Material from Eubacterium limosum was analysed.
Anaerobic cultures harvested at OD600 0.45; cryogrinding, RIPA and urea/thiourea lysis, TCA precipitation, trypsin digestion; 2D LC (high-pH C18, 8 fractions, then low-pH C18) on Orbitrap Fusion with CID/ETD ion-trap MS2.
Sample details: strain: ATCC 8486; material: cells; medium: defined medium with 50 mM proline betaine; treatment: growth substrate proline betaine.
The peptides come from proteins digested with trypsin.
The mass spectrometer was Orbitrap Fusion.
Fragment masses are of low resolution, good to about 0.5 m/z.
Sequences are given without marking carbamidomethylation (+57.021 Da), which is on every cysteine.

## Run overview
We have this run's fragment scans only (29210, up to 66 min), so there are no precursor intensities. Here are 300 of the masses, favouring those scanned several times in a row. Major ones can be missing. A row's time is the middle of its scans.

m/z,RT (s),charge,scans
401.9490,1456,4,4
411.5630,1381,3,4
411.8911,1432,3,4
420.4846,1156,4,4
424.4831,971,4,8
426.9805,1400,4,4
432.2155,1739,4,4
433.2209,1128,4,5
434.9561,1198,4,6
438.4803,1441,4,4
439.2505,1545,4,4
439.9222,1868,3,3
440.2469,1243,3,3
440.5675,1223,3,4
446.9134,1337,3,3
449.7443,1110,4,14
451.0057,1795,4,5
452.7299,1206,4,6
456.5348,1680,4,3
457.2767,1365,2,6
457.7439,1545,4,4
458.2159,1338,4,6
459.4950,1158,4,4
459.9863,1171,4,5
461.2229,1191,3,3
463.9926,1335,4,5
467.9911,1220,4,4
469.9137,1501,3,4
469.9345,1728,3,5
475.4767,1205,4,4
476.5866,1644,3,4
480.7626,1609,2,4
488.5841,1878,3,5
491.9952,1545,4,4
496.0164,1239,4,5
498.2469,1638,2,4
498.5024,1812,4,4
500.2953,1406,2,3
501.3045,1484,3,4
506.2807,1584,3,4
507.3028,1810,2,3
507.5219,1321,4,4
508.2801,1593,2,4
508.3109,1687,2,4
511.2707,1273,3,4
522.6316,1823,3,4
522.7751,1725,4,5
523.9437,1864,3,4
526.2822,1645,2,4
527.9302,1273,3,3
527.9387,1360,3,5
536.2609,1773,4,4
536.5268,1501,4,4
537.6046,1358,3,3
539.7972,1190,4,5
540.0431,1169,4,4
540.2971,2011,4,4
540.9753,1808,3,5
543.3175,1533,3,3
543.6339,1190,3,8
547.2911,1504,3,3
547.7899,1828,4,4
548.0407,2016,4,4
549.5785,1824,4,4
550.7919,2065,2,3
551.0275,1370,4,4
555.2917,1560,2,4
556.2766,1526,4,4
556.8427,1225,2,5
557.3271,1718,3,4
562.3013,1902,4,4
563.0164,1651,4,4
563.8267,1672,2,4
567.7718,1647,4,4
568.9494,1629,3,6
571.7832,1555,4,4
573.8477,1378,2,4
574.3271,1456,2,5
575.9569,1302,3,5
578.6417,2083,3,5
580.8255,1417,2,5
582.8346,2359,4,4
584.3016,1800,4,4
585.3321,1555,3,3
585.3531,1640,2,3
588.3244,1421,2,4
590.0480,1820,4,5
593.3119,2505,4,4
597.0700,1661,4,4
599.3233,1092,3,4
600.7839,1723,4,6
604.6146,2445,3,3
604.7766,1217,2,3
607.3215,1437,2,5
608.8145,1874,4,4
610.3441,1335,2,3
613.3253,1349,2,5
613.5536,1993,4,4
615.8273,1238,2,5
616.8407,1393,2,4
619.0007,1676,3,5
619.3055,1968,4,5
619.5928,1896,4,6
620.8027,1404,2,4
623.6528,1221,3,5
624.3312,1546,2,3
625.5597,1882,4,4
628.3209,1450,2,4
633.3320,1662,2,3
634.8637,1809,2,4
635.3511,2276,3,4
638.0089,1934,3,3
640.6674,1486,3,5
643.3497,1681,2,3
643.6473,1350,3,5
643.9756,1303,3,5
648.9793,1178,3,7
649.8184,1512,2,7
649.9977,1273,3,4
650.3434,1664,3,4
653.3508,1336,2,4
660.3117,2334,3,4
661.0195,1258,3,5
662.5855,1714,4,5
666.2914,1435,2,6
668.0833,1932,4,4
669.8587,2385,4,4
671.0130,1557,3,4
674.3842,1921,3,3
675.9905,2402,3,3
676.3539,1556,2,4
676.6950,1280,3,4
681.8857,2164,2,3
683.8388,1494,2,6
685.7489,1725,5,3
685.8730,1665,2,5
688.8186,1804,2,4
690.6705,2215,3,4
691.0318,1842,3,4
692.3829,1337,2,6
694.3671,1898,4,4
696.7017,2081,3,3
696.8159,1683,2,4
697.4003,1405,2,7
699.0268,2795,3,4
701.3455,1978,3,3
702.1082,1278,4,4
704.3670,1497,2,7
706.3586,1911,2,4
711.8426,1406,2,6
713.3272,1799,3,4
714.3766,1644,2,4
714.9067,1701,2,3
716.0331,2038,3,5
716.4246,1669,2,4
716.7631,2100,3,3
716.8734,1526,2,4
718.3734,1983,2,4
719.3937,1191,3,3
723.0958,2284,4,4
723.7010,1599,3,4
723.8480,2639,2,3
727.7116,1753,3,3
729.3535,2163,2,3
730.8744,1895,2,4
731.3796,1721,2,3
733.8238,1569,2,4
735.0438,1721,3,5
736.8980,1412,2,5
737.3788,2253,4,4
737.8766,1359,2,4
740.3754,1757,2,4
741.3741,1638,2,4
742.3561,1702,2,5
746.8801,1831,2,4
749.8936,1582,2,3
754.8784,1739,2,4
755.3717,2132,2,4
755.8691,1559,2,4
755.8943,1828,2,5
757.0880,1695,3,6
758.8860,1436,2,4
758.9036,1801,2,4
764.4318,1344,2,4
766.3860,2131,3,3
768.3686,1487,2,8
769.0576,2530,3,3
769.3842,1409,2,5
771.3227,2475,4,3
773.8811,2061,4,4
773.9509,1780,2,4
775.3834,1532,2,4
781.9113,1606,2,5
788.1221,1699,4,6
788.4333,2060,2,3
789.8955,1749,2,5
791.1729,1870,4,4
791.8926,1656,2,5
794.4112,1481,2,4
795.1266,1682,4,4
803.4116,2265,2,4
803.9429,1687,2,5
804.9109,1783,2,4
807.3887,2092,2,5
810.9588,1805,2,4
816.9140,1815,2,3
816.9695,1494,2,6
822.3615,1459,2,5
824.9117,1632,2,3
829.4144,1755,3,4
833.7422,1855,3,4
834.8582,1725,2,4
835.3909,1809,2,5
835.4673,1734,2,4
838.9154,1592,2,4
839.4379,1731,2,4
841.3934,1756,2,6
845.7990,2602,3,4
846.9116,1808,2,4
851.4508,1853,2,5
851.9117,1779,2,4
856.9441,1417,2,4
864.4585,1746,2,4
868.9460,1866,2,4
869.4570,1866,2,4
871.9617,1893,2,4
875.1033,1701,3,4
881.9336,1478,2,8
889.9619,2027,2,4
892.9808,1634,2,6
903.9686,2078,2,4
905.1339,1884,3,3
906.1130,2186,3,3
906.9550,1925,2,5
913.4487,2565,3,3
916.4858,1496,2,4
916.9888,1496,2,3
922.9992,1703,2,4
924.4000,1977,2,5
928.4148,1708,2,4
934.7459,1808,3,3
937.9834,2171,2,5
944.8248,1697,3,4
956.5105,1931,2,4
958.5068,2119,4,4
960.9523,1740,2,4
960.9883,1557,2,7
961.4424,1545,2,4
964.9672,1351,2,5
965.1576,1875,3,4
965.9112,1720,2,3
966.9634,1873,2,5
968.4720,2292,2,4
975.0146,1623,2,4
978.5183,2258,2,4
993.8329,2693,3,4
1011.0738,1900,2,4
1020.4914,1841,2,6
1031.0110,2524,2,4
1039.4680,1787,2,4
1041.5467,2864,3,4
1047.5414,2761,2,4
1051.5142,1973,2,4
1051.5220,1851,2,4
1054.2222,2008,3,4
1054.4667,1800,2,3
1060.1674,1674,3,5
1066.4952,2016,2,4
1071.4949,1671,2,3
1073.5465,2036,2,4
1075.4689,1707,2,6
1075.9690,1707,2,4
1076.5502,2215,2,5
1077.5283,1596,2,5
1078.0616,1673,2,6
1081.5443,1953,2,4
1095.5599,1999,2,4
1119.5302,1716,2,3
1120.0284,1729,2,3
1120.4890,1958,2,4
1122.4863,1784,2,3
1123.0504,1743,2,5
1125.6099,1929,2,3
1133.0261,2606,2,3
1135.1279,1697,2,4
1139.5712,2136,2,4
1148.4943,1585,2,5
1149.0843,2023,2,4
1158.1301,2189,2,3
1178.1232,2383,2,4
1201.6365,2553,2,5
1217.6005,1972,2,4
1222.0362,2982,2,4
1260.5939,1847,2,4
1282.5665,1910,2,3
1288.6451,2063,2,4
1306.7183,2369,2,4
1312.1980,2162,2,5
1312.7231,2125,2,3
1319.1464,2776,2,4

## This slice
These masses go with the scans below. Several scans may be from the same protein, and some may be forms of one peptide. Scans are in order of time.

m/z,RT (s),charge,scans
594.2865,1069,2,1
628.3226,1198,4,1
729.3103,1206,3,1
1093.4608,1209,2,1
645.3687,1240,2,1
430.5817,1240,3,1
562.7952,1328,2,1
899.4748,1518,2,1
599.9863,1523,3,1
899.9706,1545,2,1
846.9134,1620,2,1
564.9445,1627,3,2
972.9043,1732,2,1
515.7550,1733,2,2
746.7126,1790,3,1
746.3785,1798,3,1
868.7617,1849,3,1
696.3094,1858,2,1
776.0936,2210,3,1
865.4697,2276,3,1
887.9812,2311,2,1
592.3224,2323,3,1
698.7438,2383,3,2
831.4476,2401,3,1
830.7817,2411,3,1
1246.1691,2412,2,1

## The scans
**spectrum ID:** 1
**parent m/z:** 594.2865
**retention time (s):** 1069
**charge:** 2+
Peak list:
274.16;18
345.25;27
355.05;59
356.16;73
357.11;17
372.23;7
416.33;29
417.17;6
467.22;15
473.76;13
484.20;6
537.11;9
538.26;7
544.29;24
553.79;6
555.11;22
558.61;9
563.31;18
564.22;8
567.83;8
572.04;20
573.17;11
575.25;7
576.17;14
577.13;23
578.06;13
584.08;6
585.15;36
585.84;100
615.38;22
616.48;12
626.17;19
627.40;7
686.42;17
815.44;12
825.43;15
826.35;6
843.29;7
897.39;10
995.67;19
Fragment matches: 274.16 [y2 +VR] | 345.25 [y3 +A] | 416.33 [y4 +A] | 544.29 [y5 +Q] | 615.38 [y6 +A] | 686.42 [y7 +A] | 815.44 [y8 +E] | 843.29 [b8] | 355.05 [b3-18] | 356.16 [b3-17] | 484.20 [b4-18] | 626.17 [b6-18] | 825.43 [b8-18] | 897.39 [b9-17] | 585.15 [precursor-18^2] | 357.11 [b3-17 13C] | 417.17 [y4 13C]
Likeliest peptide: ENEEAAQAAVR (99%)

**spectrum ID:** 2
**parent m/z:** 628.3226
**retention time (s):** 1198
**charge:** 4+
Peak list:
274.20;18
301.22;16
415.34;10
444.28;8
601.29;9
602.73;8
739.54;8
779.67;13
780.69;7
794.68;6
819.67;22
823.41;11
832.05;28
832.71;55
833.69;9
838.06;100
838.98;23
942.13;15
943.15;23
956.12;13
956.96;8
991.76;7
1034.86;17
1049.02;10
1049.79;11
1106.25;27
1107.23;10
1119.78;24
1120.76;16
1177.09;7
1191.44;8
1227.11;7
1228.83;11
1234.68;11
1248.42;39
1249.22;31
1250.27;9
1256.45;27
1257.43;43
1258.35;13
Fragment matches: none
Likeliest peptide: none found

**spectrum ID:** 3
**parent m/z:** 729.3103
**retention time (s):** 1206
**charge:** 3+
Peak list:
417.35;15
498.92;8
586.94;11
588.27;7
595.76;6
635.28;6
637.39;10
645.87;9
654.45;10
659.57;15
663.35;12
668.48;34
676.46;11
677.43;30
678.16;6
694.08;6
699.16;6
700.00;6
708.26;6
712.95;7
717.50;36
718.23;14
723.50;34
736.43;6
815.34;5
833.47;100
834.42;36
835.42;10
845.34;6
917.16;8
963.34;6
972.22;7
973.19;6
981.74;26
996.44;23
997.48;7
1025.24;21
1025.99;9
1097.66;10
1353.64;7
Fragment matches: 635.28 [y5] | 736.43 [y6 +T] | 833.47 [y7 +P] | 417.35 [y7^2] | 996.44 [y8 +Y] | 498.92 [y8^2] | 1097.66 [y9 +T] | 917.16 [y15^2] | 981.74 [y16^2 +E] | 1025.24 [y17^2 +S] | 588.27 [b5] | 717.50 [b6 +E] | 845.34 [b7 +K] | 595.76 [b10^2 +DET] | 1353.64 [b11 +Y] | 677.43 [b11^2] | 972.22 [b16^2] | 815.34 [y7-18] | 586.94 [b10-18^2] | 668.48 [b11-18^2] | 723.50 [precursor-18^3] | 834.42 [y7 13C] | 997.48 [y8 13C]
Likeliest peptide: HSESFEKDETYPTCACPK (99%)

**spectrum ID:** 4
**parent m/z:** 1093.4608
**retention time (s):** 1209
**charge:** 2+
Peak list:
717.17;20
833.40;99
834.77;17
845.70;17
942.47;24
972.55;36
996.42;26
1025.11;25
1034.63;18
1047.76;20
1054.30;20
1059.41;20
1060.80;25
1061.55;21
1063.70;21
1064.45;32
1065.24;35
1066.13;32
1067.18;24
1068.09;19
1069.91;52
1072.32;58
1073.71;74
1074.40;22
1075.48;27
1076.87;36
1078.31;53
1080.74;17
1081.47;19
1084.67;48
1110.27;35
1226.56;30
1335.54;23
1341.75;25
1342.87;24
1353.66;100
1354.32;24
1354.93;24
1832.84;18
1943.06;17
Same neutral mass as scan 3, at another charge and at about the same time. Shared peaks include that scan's b6, b11, y7, y8 and y17^2.
Fragment matches: 833.40 [y7] | 996.42 [y8 +Y] | 1226.56 [y10 +ET] | 1341.75 [y11 +D] | 1832.84 [y15] | 1025.11 [y17^2 +SE] | 717.17 [b6] | 1353.66 [b11] | 942.47 [b8-18] | 1335.54 [b11-18] | 1084.67 [precursor-18^2] | 1342.87 [y11 13C]
Likeliest peptide: HSESFEKDETYPTCACPK (90%)

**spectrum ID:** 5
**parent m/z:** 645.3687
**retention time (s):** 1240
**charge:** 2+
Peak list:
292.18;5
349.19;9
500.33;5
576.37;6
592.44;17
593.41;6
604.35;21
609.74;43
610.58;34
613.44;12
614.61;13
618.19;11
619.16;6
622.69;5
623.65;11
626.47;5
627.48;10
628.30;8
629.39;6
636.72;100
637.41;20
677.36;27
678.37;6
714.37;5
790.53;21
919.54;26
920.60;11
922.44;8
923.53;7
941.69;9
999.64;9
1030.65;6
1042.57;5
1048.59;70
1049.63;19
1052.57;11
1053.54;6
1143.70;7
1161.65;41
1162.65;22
Fragment matches: 349.19 [y3 +TTK] | 576.37 [y5 +QV] | 677.36 [y6 +T] | 790.53 [y7 +L] | 919.54 [y8 +E] | 1048.59 [y9 +E] | 1161.65 [y10 +I] | 500.33 [b4] | 613.44 [b5 +L] | 714.37 [b6 +T] | 941.69 [b8 +QV] | 1042.57 [b9 +T] | 1030.65 [y9-18] | 636.72 [precursor-18^2] | 678.37 [y6 13C] | 920.60 [y8 13C] | 1049.63 [y9 13C] | 1162.65 [y10 13C]
Likeliest peptide: KIEELTQVTTK (99%)

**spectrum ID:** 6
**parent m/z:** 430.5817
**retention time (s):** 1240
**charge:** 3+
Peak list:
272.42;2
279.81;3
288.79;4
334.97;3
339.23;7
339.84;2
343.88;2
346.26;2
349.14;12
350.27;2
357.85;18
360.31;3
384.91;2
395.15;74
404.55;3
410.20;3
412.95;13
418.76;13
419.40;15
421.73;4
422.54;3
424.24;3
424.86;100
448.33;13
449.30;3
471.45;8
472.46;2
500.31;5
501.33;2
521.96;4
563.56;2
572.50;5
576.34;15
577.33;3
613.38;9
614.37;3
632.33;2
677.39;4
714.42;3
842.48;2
The same neutral mass as scan 5, at another charge and at about the same time. Recurring here: scan 5's b4, b5, b6, y3, y5 and y6.
Fragment matches: 349.14 [y3 +TTK] | 448.33 [y4 +V] | 576.34 [y5 +Q] | 288.79 [y5^2] | 677.39 [y6 +T] | 339.23 [y6^2] | 500.31 [b4] | 613.38 [b5 +L] | 714.42 [b6 +T] | 357.85 [b6^2] | 842.48 [b7 +Q] | 421.73 [b7^2] | 471.45 [b8^2 +V] | 521.96 [b9^2 +T] | 412.95 [b7-18^2] | 424.86 [precursor-18^3] | 350.27 [y3 13C] | 449.30 [y4 13C] | 501.33 [b4 13C] | 577.33 [y5 13C] | 614.37 [b5 13C]
Likeliest peptide: KIEELTQVTTK (99%)

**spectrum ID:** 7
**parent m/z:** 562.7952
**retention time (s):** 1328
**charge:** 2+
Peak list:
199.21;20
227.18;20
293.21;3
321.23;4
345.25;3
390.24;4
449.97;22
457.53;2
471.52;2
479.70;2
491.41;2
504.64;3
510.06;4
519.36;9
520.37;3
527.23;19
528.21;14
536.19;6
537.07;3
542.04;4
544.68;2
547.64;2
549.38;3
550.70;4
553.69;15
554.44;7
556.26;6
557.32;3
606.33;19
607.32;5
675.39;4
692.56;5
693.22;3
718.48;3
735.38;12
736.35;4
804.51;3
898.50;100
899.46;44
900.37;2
Fragment matches: 321.23 [y3 +SSK] | 549.38 [y5 +VE] | 606.33 [y6 +G] | 735.38 [y7 +E] | 898.50 [y8 +Y] | 449.97 [y8^2] | 227.18 [b2 +LI] | 390.24 [b3 +Y] | 519.36 [b4 +E] | 675.39 [b6 +GV] | 804.51 [b7 +E] | 199.21 [a2] | 491.41 [a4] | 553.69 [precursor-18^2] | 520.37 [b4 13C] | 607.32 [y6 13C] | 736.35 [y7 13C] | 899.46 [y8 13C]
Likeliest peptide: LIYEGVESSK (99%)

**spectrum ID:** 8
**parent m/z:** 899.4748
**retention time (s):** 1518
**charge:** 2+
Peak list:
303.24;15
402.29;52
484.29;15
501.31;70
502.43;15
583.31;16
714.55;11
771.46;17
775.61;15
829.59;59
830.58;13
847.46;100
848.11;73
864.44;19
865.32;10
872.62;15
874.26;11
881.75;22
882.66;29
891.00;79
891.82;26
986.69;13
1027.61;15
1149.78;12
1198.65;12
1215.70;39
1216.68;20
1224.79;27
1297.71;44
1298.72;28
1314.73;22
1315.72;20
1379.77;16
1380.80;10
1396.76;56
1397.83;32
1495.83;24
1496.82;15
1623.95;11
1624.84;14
Fragment matches: 303.24 [y2 +QR] | 402.29 [y3 +V] | 501.31 [y4 +V] | 771.46 [y7 +GNV] | 872.62 [y8 +T] | 986.69 [y9 +N] | 1215.70 [y11 +ND] | 1314.73 [y12 +V] | 484.29 [b5] | 583.31 [b6 +V] | 1027.61 [b10] | 1198.65 [b12 +GN] | 1297.71 [b13 +V] | 1396.76 [b14 +V] | 1495.83 [b15 +V] | 1623.95 [b16 +Q] | 1379.77 [b14-17] | 714.55 [y6 or y13^2] | 502.43 [y4 13C] | 1216.68 [y11 13C] | 1298.72 [b13 13C] | 1315.72 [y12 13C] | 1380.80 [b14-17 13C] | 1397.83 [b14 13C] | 1496.82 [b15 13C] | 1624.84 [b16 13C]
Likeliest peptide: AVEAIVNDNTGNVVVQR (99%)

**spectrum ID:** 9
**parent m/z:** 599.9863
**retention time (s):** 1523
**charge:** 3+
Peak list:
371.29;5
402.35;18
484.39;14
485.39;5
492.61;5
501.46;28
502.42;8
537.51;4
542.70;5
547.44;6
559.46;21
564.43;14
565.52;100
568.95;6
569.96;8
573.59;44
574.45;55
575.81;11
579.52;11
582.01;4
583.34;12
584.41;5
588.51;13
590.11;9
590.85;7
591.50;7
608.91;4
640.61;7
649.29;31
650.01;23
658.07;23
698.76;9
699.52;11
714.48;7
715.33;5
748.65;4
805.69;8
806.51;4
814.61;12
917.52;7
Same neutral mass as scan 8, at another charge and at about the same time. Shared peaks include scan 8's b5, b6, y3 and y4.
Fragment matches: 402.35 [y3 +VQR] | 501.46 [y4 +V] | 658.07 [y12^2] | 814.61 [y15^2 +EAI] | 371.29 [b4] | 484.39 [b5 +I] | 583.34 [b6 +V] | 649.29 [b13^2] | 748.65 [b15^2 +VV] | 805.69 [y15-18^2] | 590.85 [b12-18^2] | 485.39 [b5 13C] | 502.42 [y4 13C] | 584.41 [b6 13C]
Likeliest peptide: AVEAIVNDNTGNVVVQR (90%)

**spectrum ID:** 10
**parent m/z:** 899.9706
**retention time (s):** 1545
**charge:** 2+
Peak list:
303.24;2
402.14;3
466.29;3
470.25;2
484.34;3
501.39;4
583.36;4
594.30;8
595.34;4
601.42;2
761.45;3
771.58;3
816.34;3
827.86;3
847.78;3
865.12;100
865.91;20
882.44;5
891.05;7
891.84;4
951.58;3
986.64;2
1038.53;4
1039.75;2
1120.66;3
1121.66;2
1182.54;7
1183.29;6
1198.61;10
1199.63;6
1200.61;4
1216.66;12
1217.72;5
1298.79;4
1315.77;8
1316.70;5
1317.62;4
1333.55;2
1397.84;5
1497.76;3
Relative to scan 8, this peptide measures about 0.99 Da heavier. Recurring here: that scan's y2, y4, y7 and y9.
Fragment matches: 303.24 [y2 +QR] | 501.39 [y4 +VV] | 771.58 [y7 +GNV] | 986.64 [y9 +NT] | 1216.66 [y11 +N(+0.98)D] | 1315.77 [y12 +V] | 1397.84 [b14] | 1198.61 [y11-18] | 466.29 [b5-18] | 1182.54 [b12-17] | 891.05 [precursor-18^2] | 1217.72 [y11 13C] | 1316.70 [y12 13C]
Likeliest peptide: AVEAIVN(+0.98)DNTGNVVVQR (85%); or AVEAIVNDN(+0.98)TGNVVVQR (10%)
The site of the modification is ambiguous.

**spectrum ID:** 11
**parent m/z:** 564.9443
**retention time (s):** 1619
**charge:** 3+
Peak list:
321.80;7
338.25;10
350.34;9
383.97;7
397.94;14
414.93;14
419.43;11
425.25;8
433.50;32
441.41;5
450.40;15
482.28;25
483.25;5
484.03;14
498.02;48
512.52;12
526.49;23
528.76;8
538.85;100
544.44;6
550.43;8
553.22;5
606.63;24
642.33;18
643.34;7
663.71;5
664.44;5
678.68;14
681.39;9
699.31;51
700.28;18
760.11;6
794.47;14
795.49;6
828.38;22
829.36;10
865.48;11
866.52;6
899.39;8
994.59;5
Fragment matches: 425.25 [y3 +SYR] | 482.28 [y4 +G] | 642.33 [y5 +C] | 321.80 [y5^2] | 699.31 [y6 +G] | 350.34 [y6^2] | 828.38 [y7 +E] | 414.93 [y7^2] | 899.39 [y8 +A] | 450.40 [y8^2] | 550.43 [b5] | 681.39 [b6 +M] | 794.47 [b7 +L] | 397.94 [b7^2] | 865.48 [b8 +A] | 433.50 [b8^2] | 994.59 [b9 +E] | 498.02 [b9^2] | 526.49 [b10^2 +G] | 606.63 [b11^2 +C] | 760.11 [b14^2 +GSY] | 441.41 [y8-18^2] | 338.25 [y2 or b3] | 678.68 [y12^2 or b13^2] | 483.25 [y4 13C] | 643.34 [y5 13C] | 700.28 [y6 13C] | 795.49 [b7 13C] | 829.36 [y7 13C] | 866.52 [b8 13C]
Likeliest peptide: LHSIVMLAEGCGSYR (99%)

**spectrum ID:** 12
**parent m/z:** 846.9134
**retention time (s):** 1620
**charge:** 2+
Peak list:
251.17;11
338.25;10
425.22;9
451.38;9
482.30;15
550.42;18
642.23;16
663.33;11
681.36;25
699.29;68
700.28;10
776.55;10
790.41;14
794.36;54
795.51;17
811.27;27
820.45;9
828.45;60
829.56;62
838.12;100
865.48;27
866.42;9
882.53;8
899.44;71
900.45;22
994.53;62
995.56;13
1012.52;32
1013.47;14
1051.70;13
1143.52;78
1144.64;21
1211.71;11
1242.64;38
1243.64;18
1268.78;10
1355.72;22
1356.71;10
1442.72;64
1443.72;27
Same neutral mass as scan 11, at another charge and at about the same time. Shared peaks include scan 11's b8, b9, y3, y4, y5, y6, y7 and y8.
Fragment matches: 425.22 [y3 +SYR] | 482.30 [y4 +G] | 642.23 [y5 +C] | 699.29 [y6 +G] | 828.45 [y7 +E] | 899.44 [y8 +A] | 1012.52 [y9 +L] | 1143.52 [y10 +M] | 1242.64 [y11 +V] | 1442.72 [y13 +SI] | 790.41 [y14^2 +H] | 251.17 [b2 +LH] | 451.38 [b4 +SI] | 550.42 [b5 +V] | 794.36 [b7 +ML] | 865.48 [b8 +A] | 994.53 [b9 +E] | 1051.70 [b10 +G] | 1211.71 [b11 +C] | 1268.78 [b12 +G] | 811.27 [y7-17] | 663.33 [b6-18] | 776.55 [b7-18] | 338.25 [y2 or b3] | 681.36 [b6 or y6-18] | 1355.72 [y12 or b13] | 838.12 [precursor-18^2] | 700.28 [y6 13C] | 795.51 [b7 13C] | 866.42 [b8 13C] | 900.45 [y8 13C] | 995.56 [b9 13C] | 1013.47 [y9 13C] | 1144.64 [y10 13C] | 1243.64 [y11 13C] | 1443.72 [y13 13C]
Likeliest peptide: LHSIVMLAEGCGSYR (99%)

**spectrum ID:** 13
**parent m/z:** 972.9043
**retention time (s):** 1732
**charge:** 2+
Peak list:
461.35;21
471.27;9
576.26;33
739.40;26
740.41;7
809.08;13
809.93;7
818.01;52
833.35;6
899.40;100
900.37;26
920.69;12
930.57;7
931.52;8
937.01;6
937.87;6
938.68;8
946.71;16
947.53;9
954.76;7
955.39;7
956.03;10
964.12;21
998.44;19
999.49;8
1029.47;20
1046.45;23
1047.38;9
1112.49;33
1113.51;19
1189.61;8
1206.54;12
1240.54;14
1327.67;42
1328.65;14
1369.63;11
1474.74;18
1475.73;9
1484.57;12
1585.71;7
Fragment matches: 461.35 [y4] | 576.26 [y5 +D] | 739.40 [y6 +Y] | 899.40 [y7 +C] | 998.44 [y8 +V] | 1112.49 [y9 +N] | 1240.54 [y10 +Q] | 1327.67 [y11 +S] | 1474.74 [y12 +F] | 818.01 [y13^2 +C] | 471.27 [b3 +YFC] | 833.35 [b6 +FSQ] | 1046.45 [b8 +NV] | 1206.54 [b9 +C] | 1369.63 [b10 +Y] | 1484.57 [b11 +D] | 1585.71 [b12 +T] | 809.08 [y13-18^2] | 930.57 [b7-17] | 1029.47 [b8-17] | 964.12 [precursor-18^2] | 740.41 [y6 13C] | 900.37 [y7 13C] | 999.49 [y8 13C] | 1047.38 [b8 13C] | 1113.51 [y9 13C] | 1328.65 [y11 13C] | 1475.73 [y12 13C]
Likeliest peptide: YFCFSQNVCYDTANR (99%)

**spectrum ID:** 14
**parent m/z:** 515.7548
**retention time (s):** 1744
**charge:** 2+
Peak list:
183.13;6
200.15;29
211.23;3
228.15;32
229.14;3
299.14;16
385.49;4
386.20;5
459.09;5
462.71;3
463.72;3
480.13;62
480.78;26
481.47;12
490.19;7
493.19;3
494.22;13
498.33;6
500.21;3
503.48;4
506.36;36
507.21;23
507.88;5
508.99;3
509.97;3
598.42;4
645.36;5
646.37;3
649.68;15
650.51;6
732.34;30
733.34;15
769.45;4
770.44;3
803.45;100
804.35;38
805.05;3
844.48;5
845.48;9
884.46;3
Fragment matches: 498.33 [y4] | 645.36 [y5 +F] | 732.34 [y6 +S] | 803.45 [y7 +A] | 228.15 [b2 +NL] | 299.14 [b3 +A] | 386.20 [b4 +S] | 884.46 [b8] | 211.23 [b2-17] | 200.15 [a2] | 506.36 [precursor-18^2] | 733.34 [y6 13C] | 804.35 [y7 13C]
Likeliest peptide: NLASFMGYK (99%)

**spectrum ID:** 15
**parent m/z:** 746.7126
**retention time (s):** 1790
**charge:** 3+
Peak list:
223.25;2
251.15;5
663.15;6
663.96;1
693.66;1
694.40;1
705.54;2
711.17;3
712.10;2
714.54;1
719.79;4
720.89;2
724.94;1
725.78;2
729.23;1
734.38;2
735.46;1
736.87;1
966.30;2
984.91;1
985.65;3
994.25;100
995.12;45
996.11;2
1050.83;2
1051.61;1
Fragment matches: 994.25 [y17^2] | 663.15 [y17^3] | 251.15 [b2 +HI]
Likeliest peptide: HIPPFLISSIATECNLHCK picked at isotope +1 (80%)

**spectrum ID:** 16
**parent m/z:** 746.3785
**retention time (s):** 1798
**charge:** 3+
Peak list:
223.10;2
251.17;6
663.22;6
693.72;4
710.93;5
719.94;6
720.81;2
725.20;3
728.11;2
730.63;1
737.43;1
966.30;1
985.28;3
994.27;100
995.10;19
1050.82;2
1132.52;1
Fragment matches: 1132.52 [y9] | 994.27 [y17^2] | 663.22 [y17^3] | 251.17 [b2 +HI] | 985.28 [y17-18^2]
Likeliest peptide: HIPPFLISSIATECNLHCK (90%)

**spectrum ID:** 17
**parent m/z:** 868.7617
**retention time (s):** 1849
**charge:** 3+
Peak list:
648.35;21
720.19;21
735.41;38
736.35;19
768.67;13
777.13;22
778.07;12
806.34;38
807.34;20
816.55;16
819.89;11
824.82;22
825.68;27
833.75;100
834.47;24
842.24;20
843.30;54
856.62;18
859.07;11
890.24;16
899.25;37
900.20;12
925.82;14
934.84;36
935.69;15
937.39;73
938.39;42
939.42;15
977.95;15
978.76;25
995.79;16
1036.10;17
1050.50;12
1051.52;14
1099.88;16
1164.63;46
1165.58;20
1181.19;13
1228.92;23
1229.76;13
Fragment matches: 648.35 [y5] | 735.41 [y6 +S] | 806.34 [y7 +A] | 937.39 [y8 +M] | 1050.50 [y9 +I] | 1164.63 [y10 +N] | 995.79 [y18^2] | 1181.19 [y21^2 +QEN] | 720.19 [b13^2] | 777.13 [b14^2 +N] | 833.75 [b15^2 +I] | 899.25 [b16^2 +M] | 934.84 [b17^2 +A] | 977.95 [b18^2 +S] | 1099.88 [b20^2 +DQ] | 1228.92 [b22^2 +EE] | 736.35 [y6 13C] | 807.34 [y7 13C] | 938.39 [y8 13C] | 1165.58 [y10 13C]
Likeliest peptide: IKQENPDTLQSALNIMASDQEEK picked at isotope +2 (95%)

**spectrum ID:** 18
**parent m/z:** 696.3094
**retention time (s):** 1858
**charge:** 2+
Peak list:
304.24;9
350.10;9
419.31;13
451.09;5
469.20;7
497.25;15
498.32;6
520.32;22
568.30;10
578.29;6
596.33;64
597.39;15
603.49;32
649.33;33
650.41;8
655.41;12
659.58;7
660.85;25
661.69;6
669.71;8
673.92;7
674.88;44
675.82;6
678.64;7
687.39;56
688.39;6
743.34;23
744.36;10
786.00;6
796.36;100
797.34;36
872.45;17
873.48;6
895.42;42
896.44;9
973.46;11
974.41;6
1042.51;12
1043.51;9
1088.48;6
Fragment matches: 304.24 [y2 +ER] | 419.31 [y3 +D] | 520.32 [y4 +T] | 649.33 [y5 +E] | 796.36 [y6 +F] | 895.42 [y7 +V] | 1042.51 [y8 +F] | 603.49 [y9^2 +Y] | 660.85 [y10^2 +D] | 350.10 [b3 +ADY] | 497.25 [b4 +F] | 596.33 [b5 +V] | 743.34 [b6 +F] | 872.45 [b7 +E] | 973.46 [b8 +T] | 1088.48 [b9 +D] | 578.29 [b5-18] | 469.20 [a4] | 568.30 [a5] | 687.39 [precursor-18^2] | 498.32 [b4 13C] | 597.39 [b5 13C] | 650.41 [y5 13C] | 744.36 [b6 13C] | 797.34 [y6 13C] | 873.48 [b7 13C] | 896.44 [y7 13C] | 974.41 [b8 13C] | 1043.51 [y8 13C]
Likeliest peptide: ADYFVFETDER (99%)

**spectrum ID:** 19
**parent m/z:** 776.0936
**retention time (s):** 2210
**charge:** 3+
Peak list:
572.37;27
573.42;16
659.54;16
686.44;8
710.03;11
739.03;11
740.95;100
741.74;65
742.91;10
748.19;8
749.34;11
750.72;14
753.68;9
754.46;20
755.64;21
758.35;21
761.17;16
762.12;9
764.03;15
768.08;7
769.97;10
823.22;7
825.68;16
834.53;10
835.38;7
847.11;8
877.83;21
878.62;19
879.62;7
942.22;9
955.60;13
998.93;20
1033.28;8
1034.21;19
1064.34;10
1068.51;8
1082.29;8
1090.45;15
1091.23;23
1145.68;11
Fragment matches: 572.37 [y6] | 659.54 [y7 +S] | 1145.68 [y13] | 686.44 [y15^2 +II] | 955.60 [b8] | 1068.51 [b9 +I] | 834.53 [b16^2] | 942.22 [b19^2 +SGA] | 998.93 [b20^2 +L] | 1034.21 [b21^2 +A] | 754.46 [y8-18] | 825.68 [b16-18^2]
Likeliest peptide: EYGIEHLIIIGGDGSLSGALALK (90%)

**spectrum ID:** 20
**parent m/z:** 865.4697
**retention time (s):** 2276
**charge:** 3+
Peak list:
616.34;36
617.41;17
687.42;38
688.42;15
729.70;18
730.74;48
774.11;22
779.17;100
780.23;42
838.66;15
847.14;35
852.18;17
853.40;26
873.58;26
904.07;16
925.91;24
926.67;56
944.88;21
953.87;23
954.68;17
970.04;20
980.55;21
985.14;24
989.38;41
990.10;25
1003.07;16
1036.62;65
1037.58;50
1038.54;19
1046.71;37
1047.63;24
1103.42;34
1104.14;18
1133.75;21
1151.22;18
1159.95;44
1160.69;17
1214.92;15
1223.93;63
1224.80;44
Fragment matches: 616.34 [y5] | 687.42 [y6 +A] | 873.58 [y8 +SV] | 1036.62 [y9 +Y] | 730.74 [y13^2] | 774.11 [y14^2 +S] | 1133.75 [b11] | 729.70 [b14^2 +PLN] | 779.17 [b15^2 +V] | 904.07 [b17^2 +YS] | 953.87 [b18^2 +V] | 989.38 [b19^2 +A] | 1103.42 [b21^2 +DI] | 1159.95 [b22^2 +L] | 1223.93 [b23^2 +Q] | 1214.92 [b23-18^2] | 1046.71 [b20^2 or b10] | 617.41 [y5 13C] | 688.42 [y6 13C] | 1037.58 [y9 13C]
Likeliest peptide: GYAGLLDKDISPLNVYSVADILQK picked at isotope +2 (98%)

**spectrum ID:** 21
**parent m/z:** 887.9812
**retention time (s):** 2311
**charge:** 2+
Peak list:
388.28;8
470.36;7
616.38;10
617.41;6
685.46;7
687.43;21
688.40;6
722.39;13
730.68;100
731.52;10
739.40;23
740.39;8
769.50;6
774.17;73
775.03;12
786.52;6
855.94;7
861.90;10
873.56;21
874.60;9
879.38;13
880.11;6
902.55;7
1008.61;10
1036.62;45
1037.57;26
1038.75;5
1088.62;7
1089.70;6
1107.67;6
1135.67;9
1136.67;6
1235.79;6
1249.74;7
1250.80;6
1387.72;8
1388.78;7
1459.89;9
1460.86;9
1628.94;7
Fragment matches: 388.28 [y3 +LQK] | 616.38 [y5 +DI] | 687.43 [y6 +A] | 786.52 [y7 +V] | 873.56 [y8 +S] | 1036.62 [y9 +Y] | 1135.67 [y10 +V] | 1249.74 [y11 +N] | 1459.89 [y13 +PL] | 730.68 [y13^2] | 774.17 [y14^2 +S] | 739.40 [b7] | 902.55 [b8 +Y] | 1088.62 [b10 +SV] | 1387.72 [b13 +ADI] | 1628.94 [b15 +LQ] | 769.50 [y7-17] | 722.39 [b7-17] | 688.40 [y6 13C] | 740.39 [b7 13C] | 874.60 [y8 13C] | 1037.57 [y9 13C] | 1089.70 [b10 13C] | 1136.67 [y10 13C] | 1250.80 [y11 13C] | 1388.78 [b13 13C] | 1460.86 [y13 13C]
Likeliest peptide: DISPLNVYSVADILQK (99%)

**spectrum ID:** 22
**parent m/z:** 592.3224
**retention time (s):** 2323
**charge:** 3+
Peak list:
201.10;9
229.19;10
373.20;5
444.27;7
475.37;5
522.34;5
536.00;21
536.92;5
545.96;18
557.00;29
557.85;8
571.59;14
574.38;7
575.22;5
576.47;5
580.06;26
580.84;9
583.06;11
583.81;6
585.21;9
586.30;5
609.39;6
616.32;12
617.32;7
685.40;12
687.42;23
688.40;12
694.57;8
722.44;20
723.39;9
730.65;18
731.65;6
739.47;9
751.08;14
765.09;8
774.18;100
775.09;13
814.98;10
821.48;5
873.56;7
The same neutral mass as scan 21, at another charge and at about the same time. Recurring here: that scan's b7, y5, y6, y8, y13^2 and y14^2.
Fragment matches: 616.32 [y5] | 687.42 [y6 +A] | 873.56 [y8 +SV] | 730.65 [y13^2] | 774.18 [y14^2 +S] | 229.19 [b2 +DI] | 739.47 [b7] | 694.57 [b13^2] | 751.08 [b14^2 +L] | 814.98 [b15^2 +Q] | 765.09 [y14-18^2] | 821.48 [y15-18^2] | 722.44 [b7-17] | 536.00 [b10-18^2] | 571.59 [b11-18^2] | 685.40 [b13-18^2] | 201.10 [a2] | 688.40 [y6 13C] | 723.39 [b7-17 13C]
Likeliest peptide: DISPLNVYSVADILQK (90%)

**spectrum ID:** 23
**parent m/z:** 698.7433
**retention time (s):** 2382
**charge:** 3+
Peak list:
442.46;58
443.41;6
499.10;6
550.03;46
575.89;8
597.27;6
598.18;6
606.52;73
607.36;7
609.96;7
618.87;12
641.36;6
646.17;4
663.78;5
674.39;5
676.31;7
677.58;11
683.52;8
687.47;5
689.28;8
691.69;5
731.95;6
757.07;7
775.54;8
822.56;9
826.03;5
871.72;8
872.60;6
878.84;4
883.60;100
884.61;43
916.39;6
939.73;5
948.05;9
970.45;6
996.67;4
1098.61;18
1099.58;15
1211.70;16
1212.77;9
Fragment matches: 883.60 [y9] | 442.46 [y9^2] | 996.67 [y10 +L] | 499.10 [y10^2] | 676.31 [y14^2] | 948.05 [y19^2] | 871.72 [b9] | 1098.61 [b11 +NL] | 550.03 [b11^2] | 1211.70 [b12 +L] | 606.52 [b12^2] | 683.52 [b14^2 +PG] | 775.54 [b16^2 +IA] | 826.03 [b17^2 +T] | 674.39 [b14-18^2] | 884.61 [y9 13C] | 1099.58 [b11 13C] | 1212.77 [b12 13C]
Likeliest peptide: TVVSNLEGANLLPGIATILAK (90%)

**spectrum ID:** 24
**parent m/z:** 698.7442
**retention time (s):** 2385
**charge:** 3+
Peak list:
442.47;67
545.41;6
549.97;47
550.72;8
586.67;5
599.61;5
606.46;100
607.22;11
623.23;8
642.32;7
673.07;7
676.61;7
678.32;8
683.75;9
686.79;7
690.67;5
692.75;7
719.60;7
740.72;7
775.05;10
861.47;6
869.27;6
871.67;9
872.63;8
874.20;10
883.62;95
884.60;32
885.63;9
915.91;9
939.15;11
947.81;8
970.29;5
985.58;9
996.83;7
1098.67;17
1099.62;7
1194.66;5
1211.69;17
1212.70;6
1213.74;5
The same precursor as scan 23 and at about the same time. Recurring here: that scan's b12, b12^2, b14^2, y9, y9^2, y10, y14^2 and y19^2.
Fragment matches: 545.41 [y5] | 883.62 [y9] | 442.47 [y9^2] | 996.83 [y10 +L] | 676.61 [y14^2] | 947.81 [y19^2] | 871.67 [b9] | 985.58 [b10 +N] | 1098.67 [b11 +L] | 549.97 [b11^2] | 1211.69 [b12 +L] | 606.46 [b12^2] | 683.75 [b14^2 +PG] | 1194.66 [b12-17] | 884.60 [y9 13C] | 1099.62 [b11 13C] | 1212.70 [b12 13C]
Likeliest peptide: TVVSNLEGANLLPGIATILAK (90%)

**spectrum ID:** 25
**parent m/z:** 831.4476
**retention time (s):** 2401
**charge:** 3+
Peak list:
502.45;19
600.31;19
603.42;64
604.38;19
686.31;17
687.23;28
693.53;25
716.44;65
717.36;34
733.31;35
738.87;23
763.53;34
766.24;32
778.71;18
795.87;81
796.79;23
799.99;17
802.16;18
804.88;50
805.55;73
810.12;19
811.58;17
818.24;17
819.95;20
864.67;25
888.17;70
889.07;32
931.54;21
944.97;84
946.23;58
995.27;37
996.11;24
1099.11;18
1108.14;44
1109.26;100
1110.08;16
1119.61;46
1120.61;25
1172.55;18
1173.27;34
Fragment matches: 502.45 [y4] | 603.42 [y5 +T] | 716.44 [y6 +I] | 687.23 [y12^2] | 1108.14 [y19^2] | 763.53 [b6] | 1119.61 [b9 +DQL] | 766.24 [b13^2] | 944.97 [b16^2 +MLI] | 1109.26 [b19^2 +TNL] | 1173.27 [b20^2 +Q] | 811.58 [y7-18] | 1099.11 [y19-18^2] | 604.38 [y5 13C] | 717.36 [y6 13C] | 1120.61 [b9 13C]
Likeliest peptide: YLPLIYDQLPAEN(+0.98)MLITNLQK picked at isotope +1 (45%); or YLPLIYDQLPAENMLITNLQK picked at isotope +2 (25%); or YLPLIYDQ(+0.98)LPAENMLITNLQK picked at isotope +1 (20%)
Either deamidation, or the instrument picked a heavier isotope.

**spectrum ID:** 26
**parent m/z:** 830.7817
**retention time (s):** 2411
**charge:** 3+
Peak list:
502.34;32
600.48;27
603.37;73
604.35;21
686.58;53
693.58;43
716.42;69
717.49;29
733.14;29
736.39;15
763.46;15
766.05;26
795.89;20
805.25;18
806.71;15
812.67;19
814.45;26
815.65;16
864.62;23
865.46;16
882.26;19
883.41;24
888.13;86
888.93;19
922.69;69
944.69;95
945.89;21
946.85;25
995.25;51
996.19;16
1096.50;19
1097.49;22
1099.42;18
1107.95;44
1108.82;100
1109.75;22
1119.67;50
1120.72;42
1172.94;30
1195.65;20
Fragment matches: 502.34 [y4] | 603.37 [y5 +T] | 716.42 [y6 +I] | 686.58 [y12^2] | 864.62 [y15^2 +DQL] | 1107.95 [y19^2] | 600.48 [b5] | 763.46 [b6 +Y] | 1119.67 [b9 +DQL] | 766.05 [b13^2] | 888.13 [b15^2 +ML] | 944.69 [b16^2 +I] | 995.25 [b17^2 +T] | 1108.82 [b19^2 +NL] | 1172.94 [b20^2 +Q] | 604.35 [y5 13C] | 717.49 [y6 13C] | 1120.72 [b9 13C]
Likeliest peptide: YLPLIYDQLPAENMLITNLQK (90%)

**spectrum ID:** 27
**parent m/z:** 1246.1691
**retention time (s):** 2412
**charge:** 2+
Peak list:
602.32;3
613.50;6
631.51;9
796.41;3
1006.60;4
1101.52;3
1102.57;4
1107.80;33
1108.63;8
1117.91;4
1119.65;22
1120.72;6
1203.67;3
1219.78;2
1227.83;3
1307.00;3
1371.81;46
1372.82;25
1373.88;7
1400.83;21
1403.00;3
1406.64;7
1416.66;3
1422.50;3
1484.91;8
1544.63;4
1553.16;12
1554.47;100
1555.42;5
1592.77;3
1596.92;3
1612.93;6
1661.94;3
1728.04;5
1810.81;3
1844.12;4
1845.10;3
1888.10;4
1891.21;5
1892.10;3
Fragment matches: 1203.67 [y10] | 602.32 [y10^2] | 1371.81 [y12 +PA] | 1484.91 [y13 +L] | 1612.93 [y14 +Q] | 1728.04 [y15 +D] | 1107.80 [y19^2] | 1006.60 [b8] | 1119.65 [b9 +L] | 1661.94 [b14] | 1888.10 [b16 +LI] | 1102.57 [b9-17] | 1120.72 [b9 13C] | 1372.82 [y12 13C]
Likeliest peptide: YLPLIYDQLPAENMLITNLQK picked at isotope +1 (99%)

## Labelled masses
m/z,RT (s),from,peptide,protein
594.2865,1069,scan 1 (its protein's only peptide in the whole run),ENEEAAQAAVR,Phage holin (A0AAC9QSV3) (rests on one peptide)
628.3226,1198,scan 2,not assigned,-
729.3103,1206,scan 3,HSESFEKDETYPTCACPK,murT
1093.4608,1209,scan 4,HSESFEKDETYPTCACPK,murT
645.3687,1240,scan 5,KIEELTQVTTK,pfkA
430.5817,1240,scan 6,KIEELTQVTTK,pfkA
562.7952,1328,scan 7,LIYEGVESSK,murT
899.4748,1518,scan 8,AVEAIVNDNTGNVVVQR,pfkA
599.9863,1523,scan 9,AVEAIVNDNTGNVVVQR,pfkA
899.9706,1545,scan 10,AVEAIVN(+0.98)DNTGNVVVQR (site uncertain),pfkA
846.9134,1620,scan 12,LHSIVMLAEGCGSYR,pfkA
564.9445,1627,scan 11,LHSIVMLAEGCGSYR,pfkA
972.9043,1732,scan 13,YFCFSQNVCYDTANR,murT
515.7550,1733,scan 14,NLASFMGYK,pfkA
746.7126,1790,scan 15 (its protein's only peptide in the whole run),HIPPFLISSIATECNLHCK picked at isotope +1 (uncertain),"Radical SAM protein (A0ABT5UP21), if the peptide is right (rests on one peptide)"
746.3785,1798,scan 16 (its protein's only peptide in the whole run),HIPPFLISSIATECNLHCK,Radical SAM protein (A0ABT5UP21) (rests on one peptide)
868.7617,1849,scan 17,IKQENPDTLQSALNIMASDQEEK picked at isotope +2,murT
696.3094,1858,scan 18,ADYFVFETDER,murT
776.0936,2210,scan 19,EYGIEHLIIIGGDGSLSGALALK,pfkA
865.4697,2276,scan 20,GYAGLLDKDISPLNVYSVADILQK picked at isotope +2,pfkA
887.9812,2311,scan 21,DISPLNVYSVADILQK,pfkA
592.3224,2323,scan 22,DISPLNVYSVADILQK,pfkA
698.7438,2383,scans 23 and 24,TVVSNLEGANLLPGIATILAK,murT
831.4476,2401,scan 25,YLPLIYDQLPAEN(+0.98)MLITNLQK picked at isotope +1 (uncertain),murT
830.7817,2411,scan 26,YLPLIYDQLPAENMLITNLQK,murT
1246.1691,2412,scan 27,YLPLIYDQLPAENMLITNLQK picked at isotope +1,murT

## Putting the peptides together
- Scans 3, 4, 7, 13, 17, 18, 23, 24, 25, 26 and 27: 7 peptides of Lipid II isoglutaminyl synthase (glutamine-hydrolyzing) subunit MurT (murT, A0AAC9W4L2). These scans cover residues 78-98, 108-139, 192-209, 321-343 and 381-405 of its 449 residues.
- Scans 5, 6, 8, 9, 10, 11, 12, 14, 19, 20, 21 and 22: 7 peptides of ATP-dependent 6-phosphofructokinase (pfkA, A0AAC9QW46). These scans cover residues 39-62, 90-112, 213-227, 232-242 and 261-286 of its 318 residues.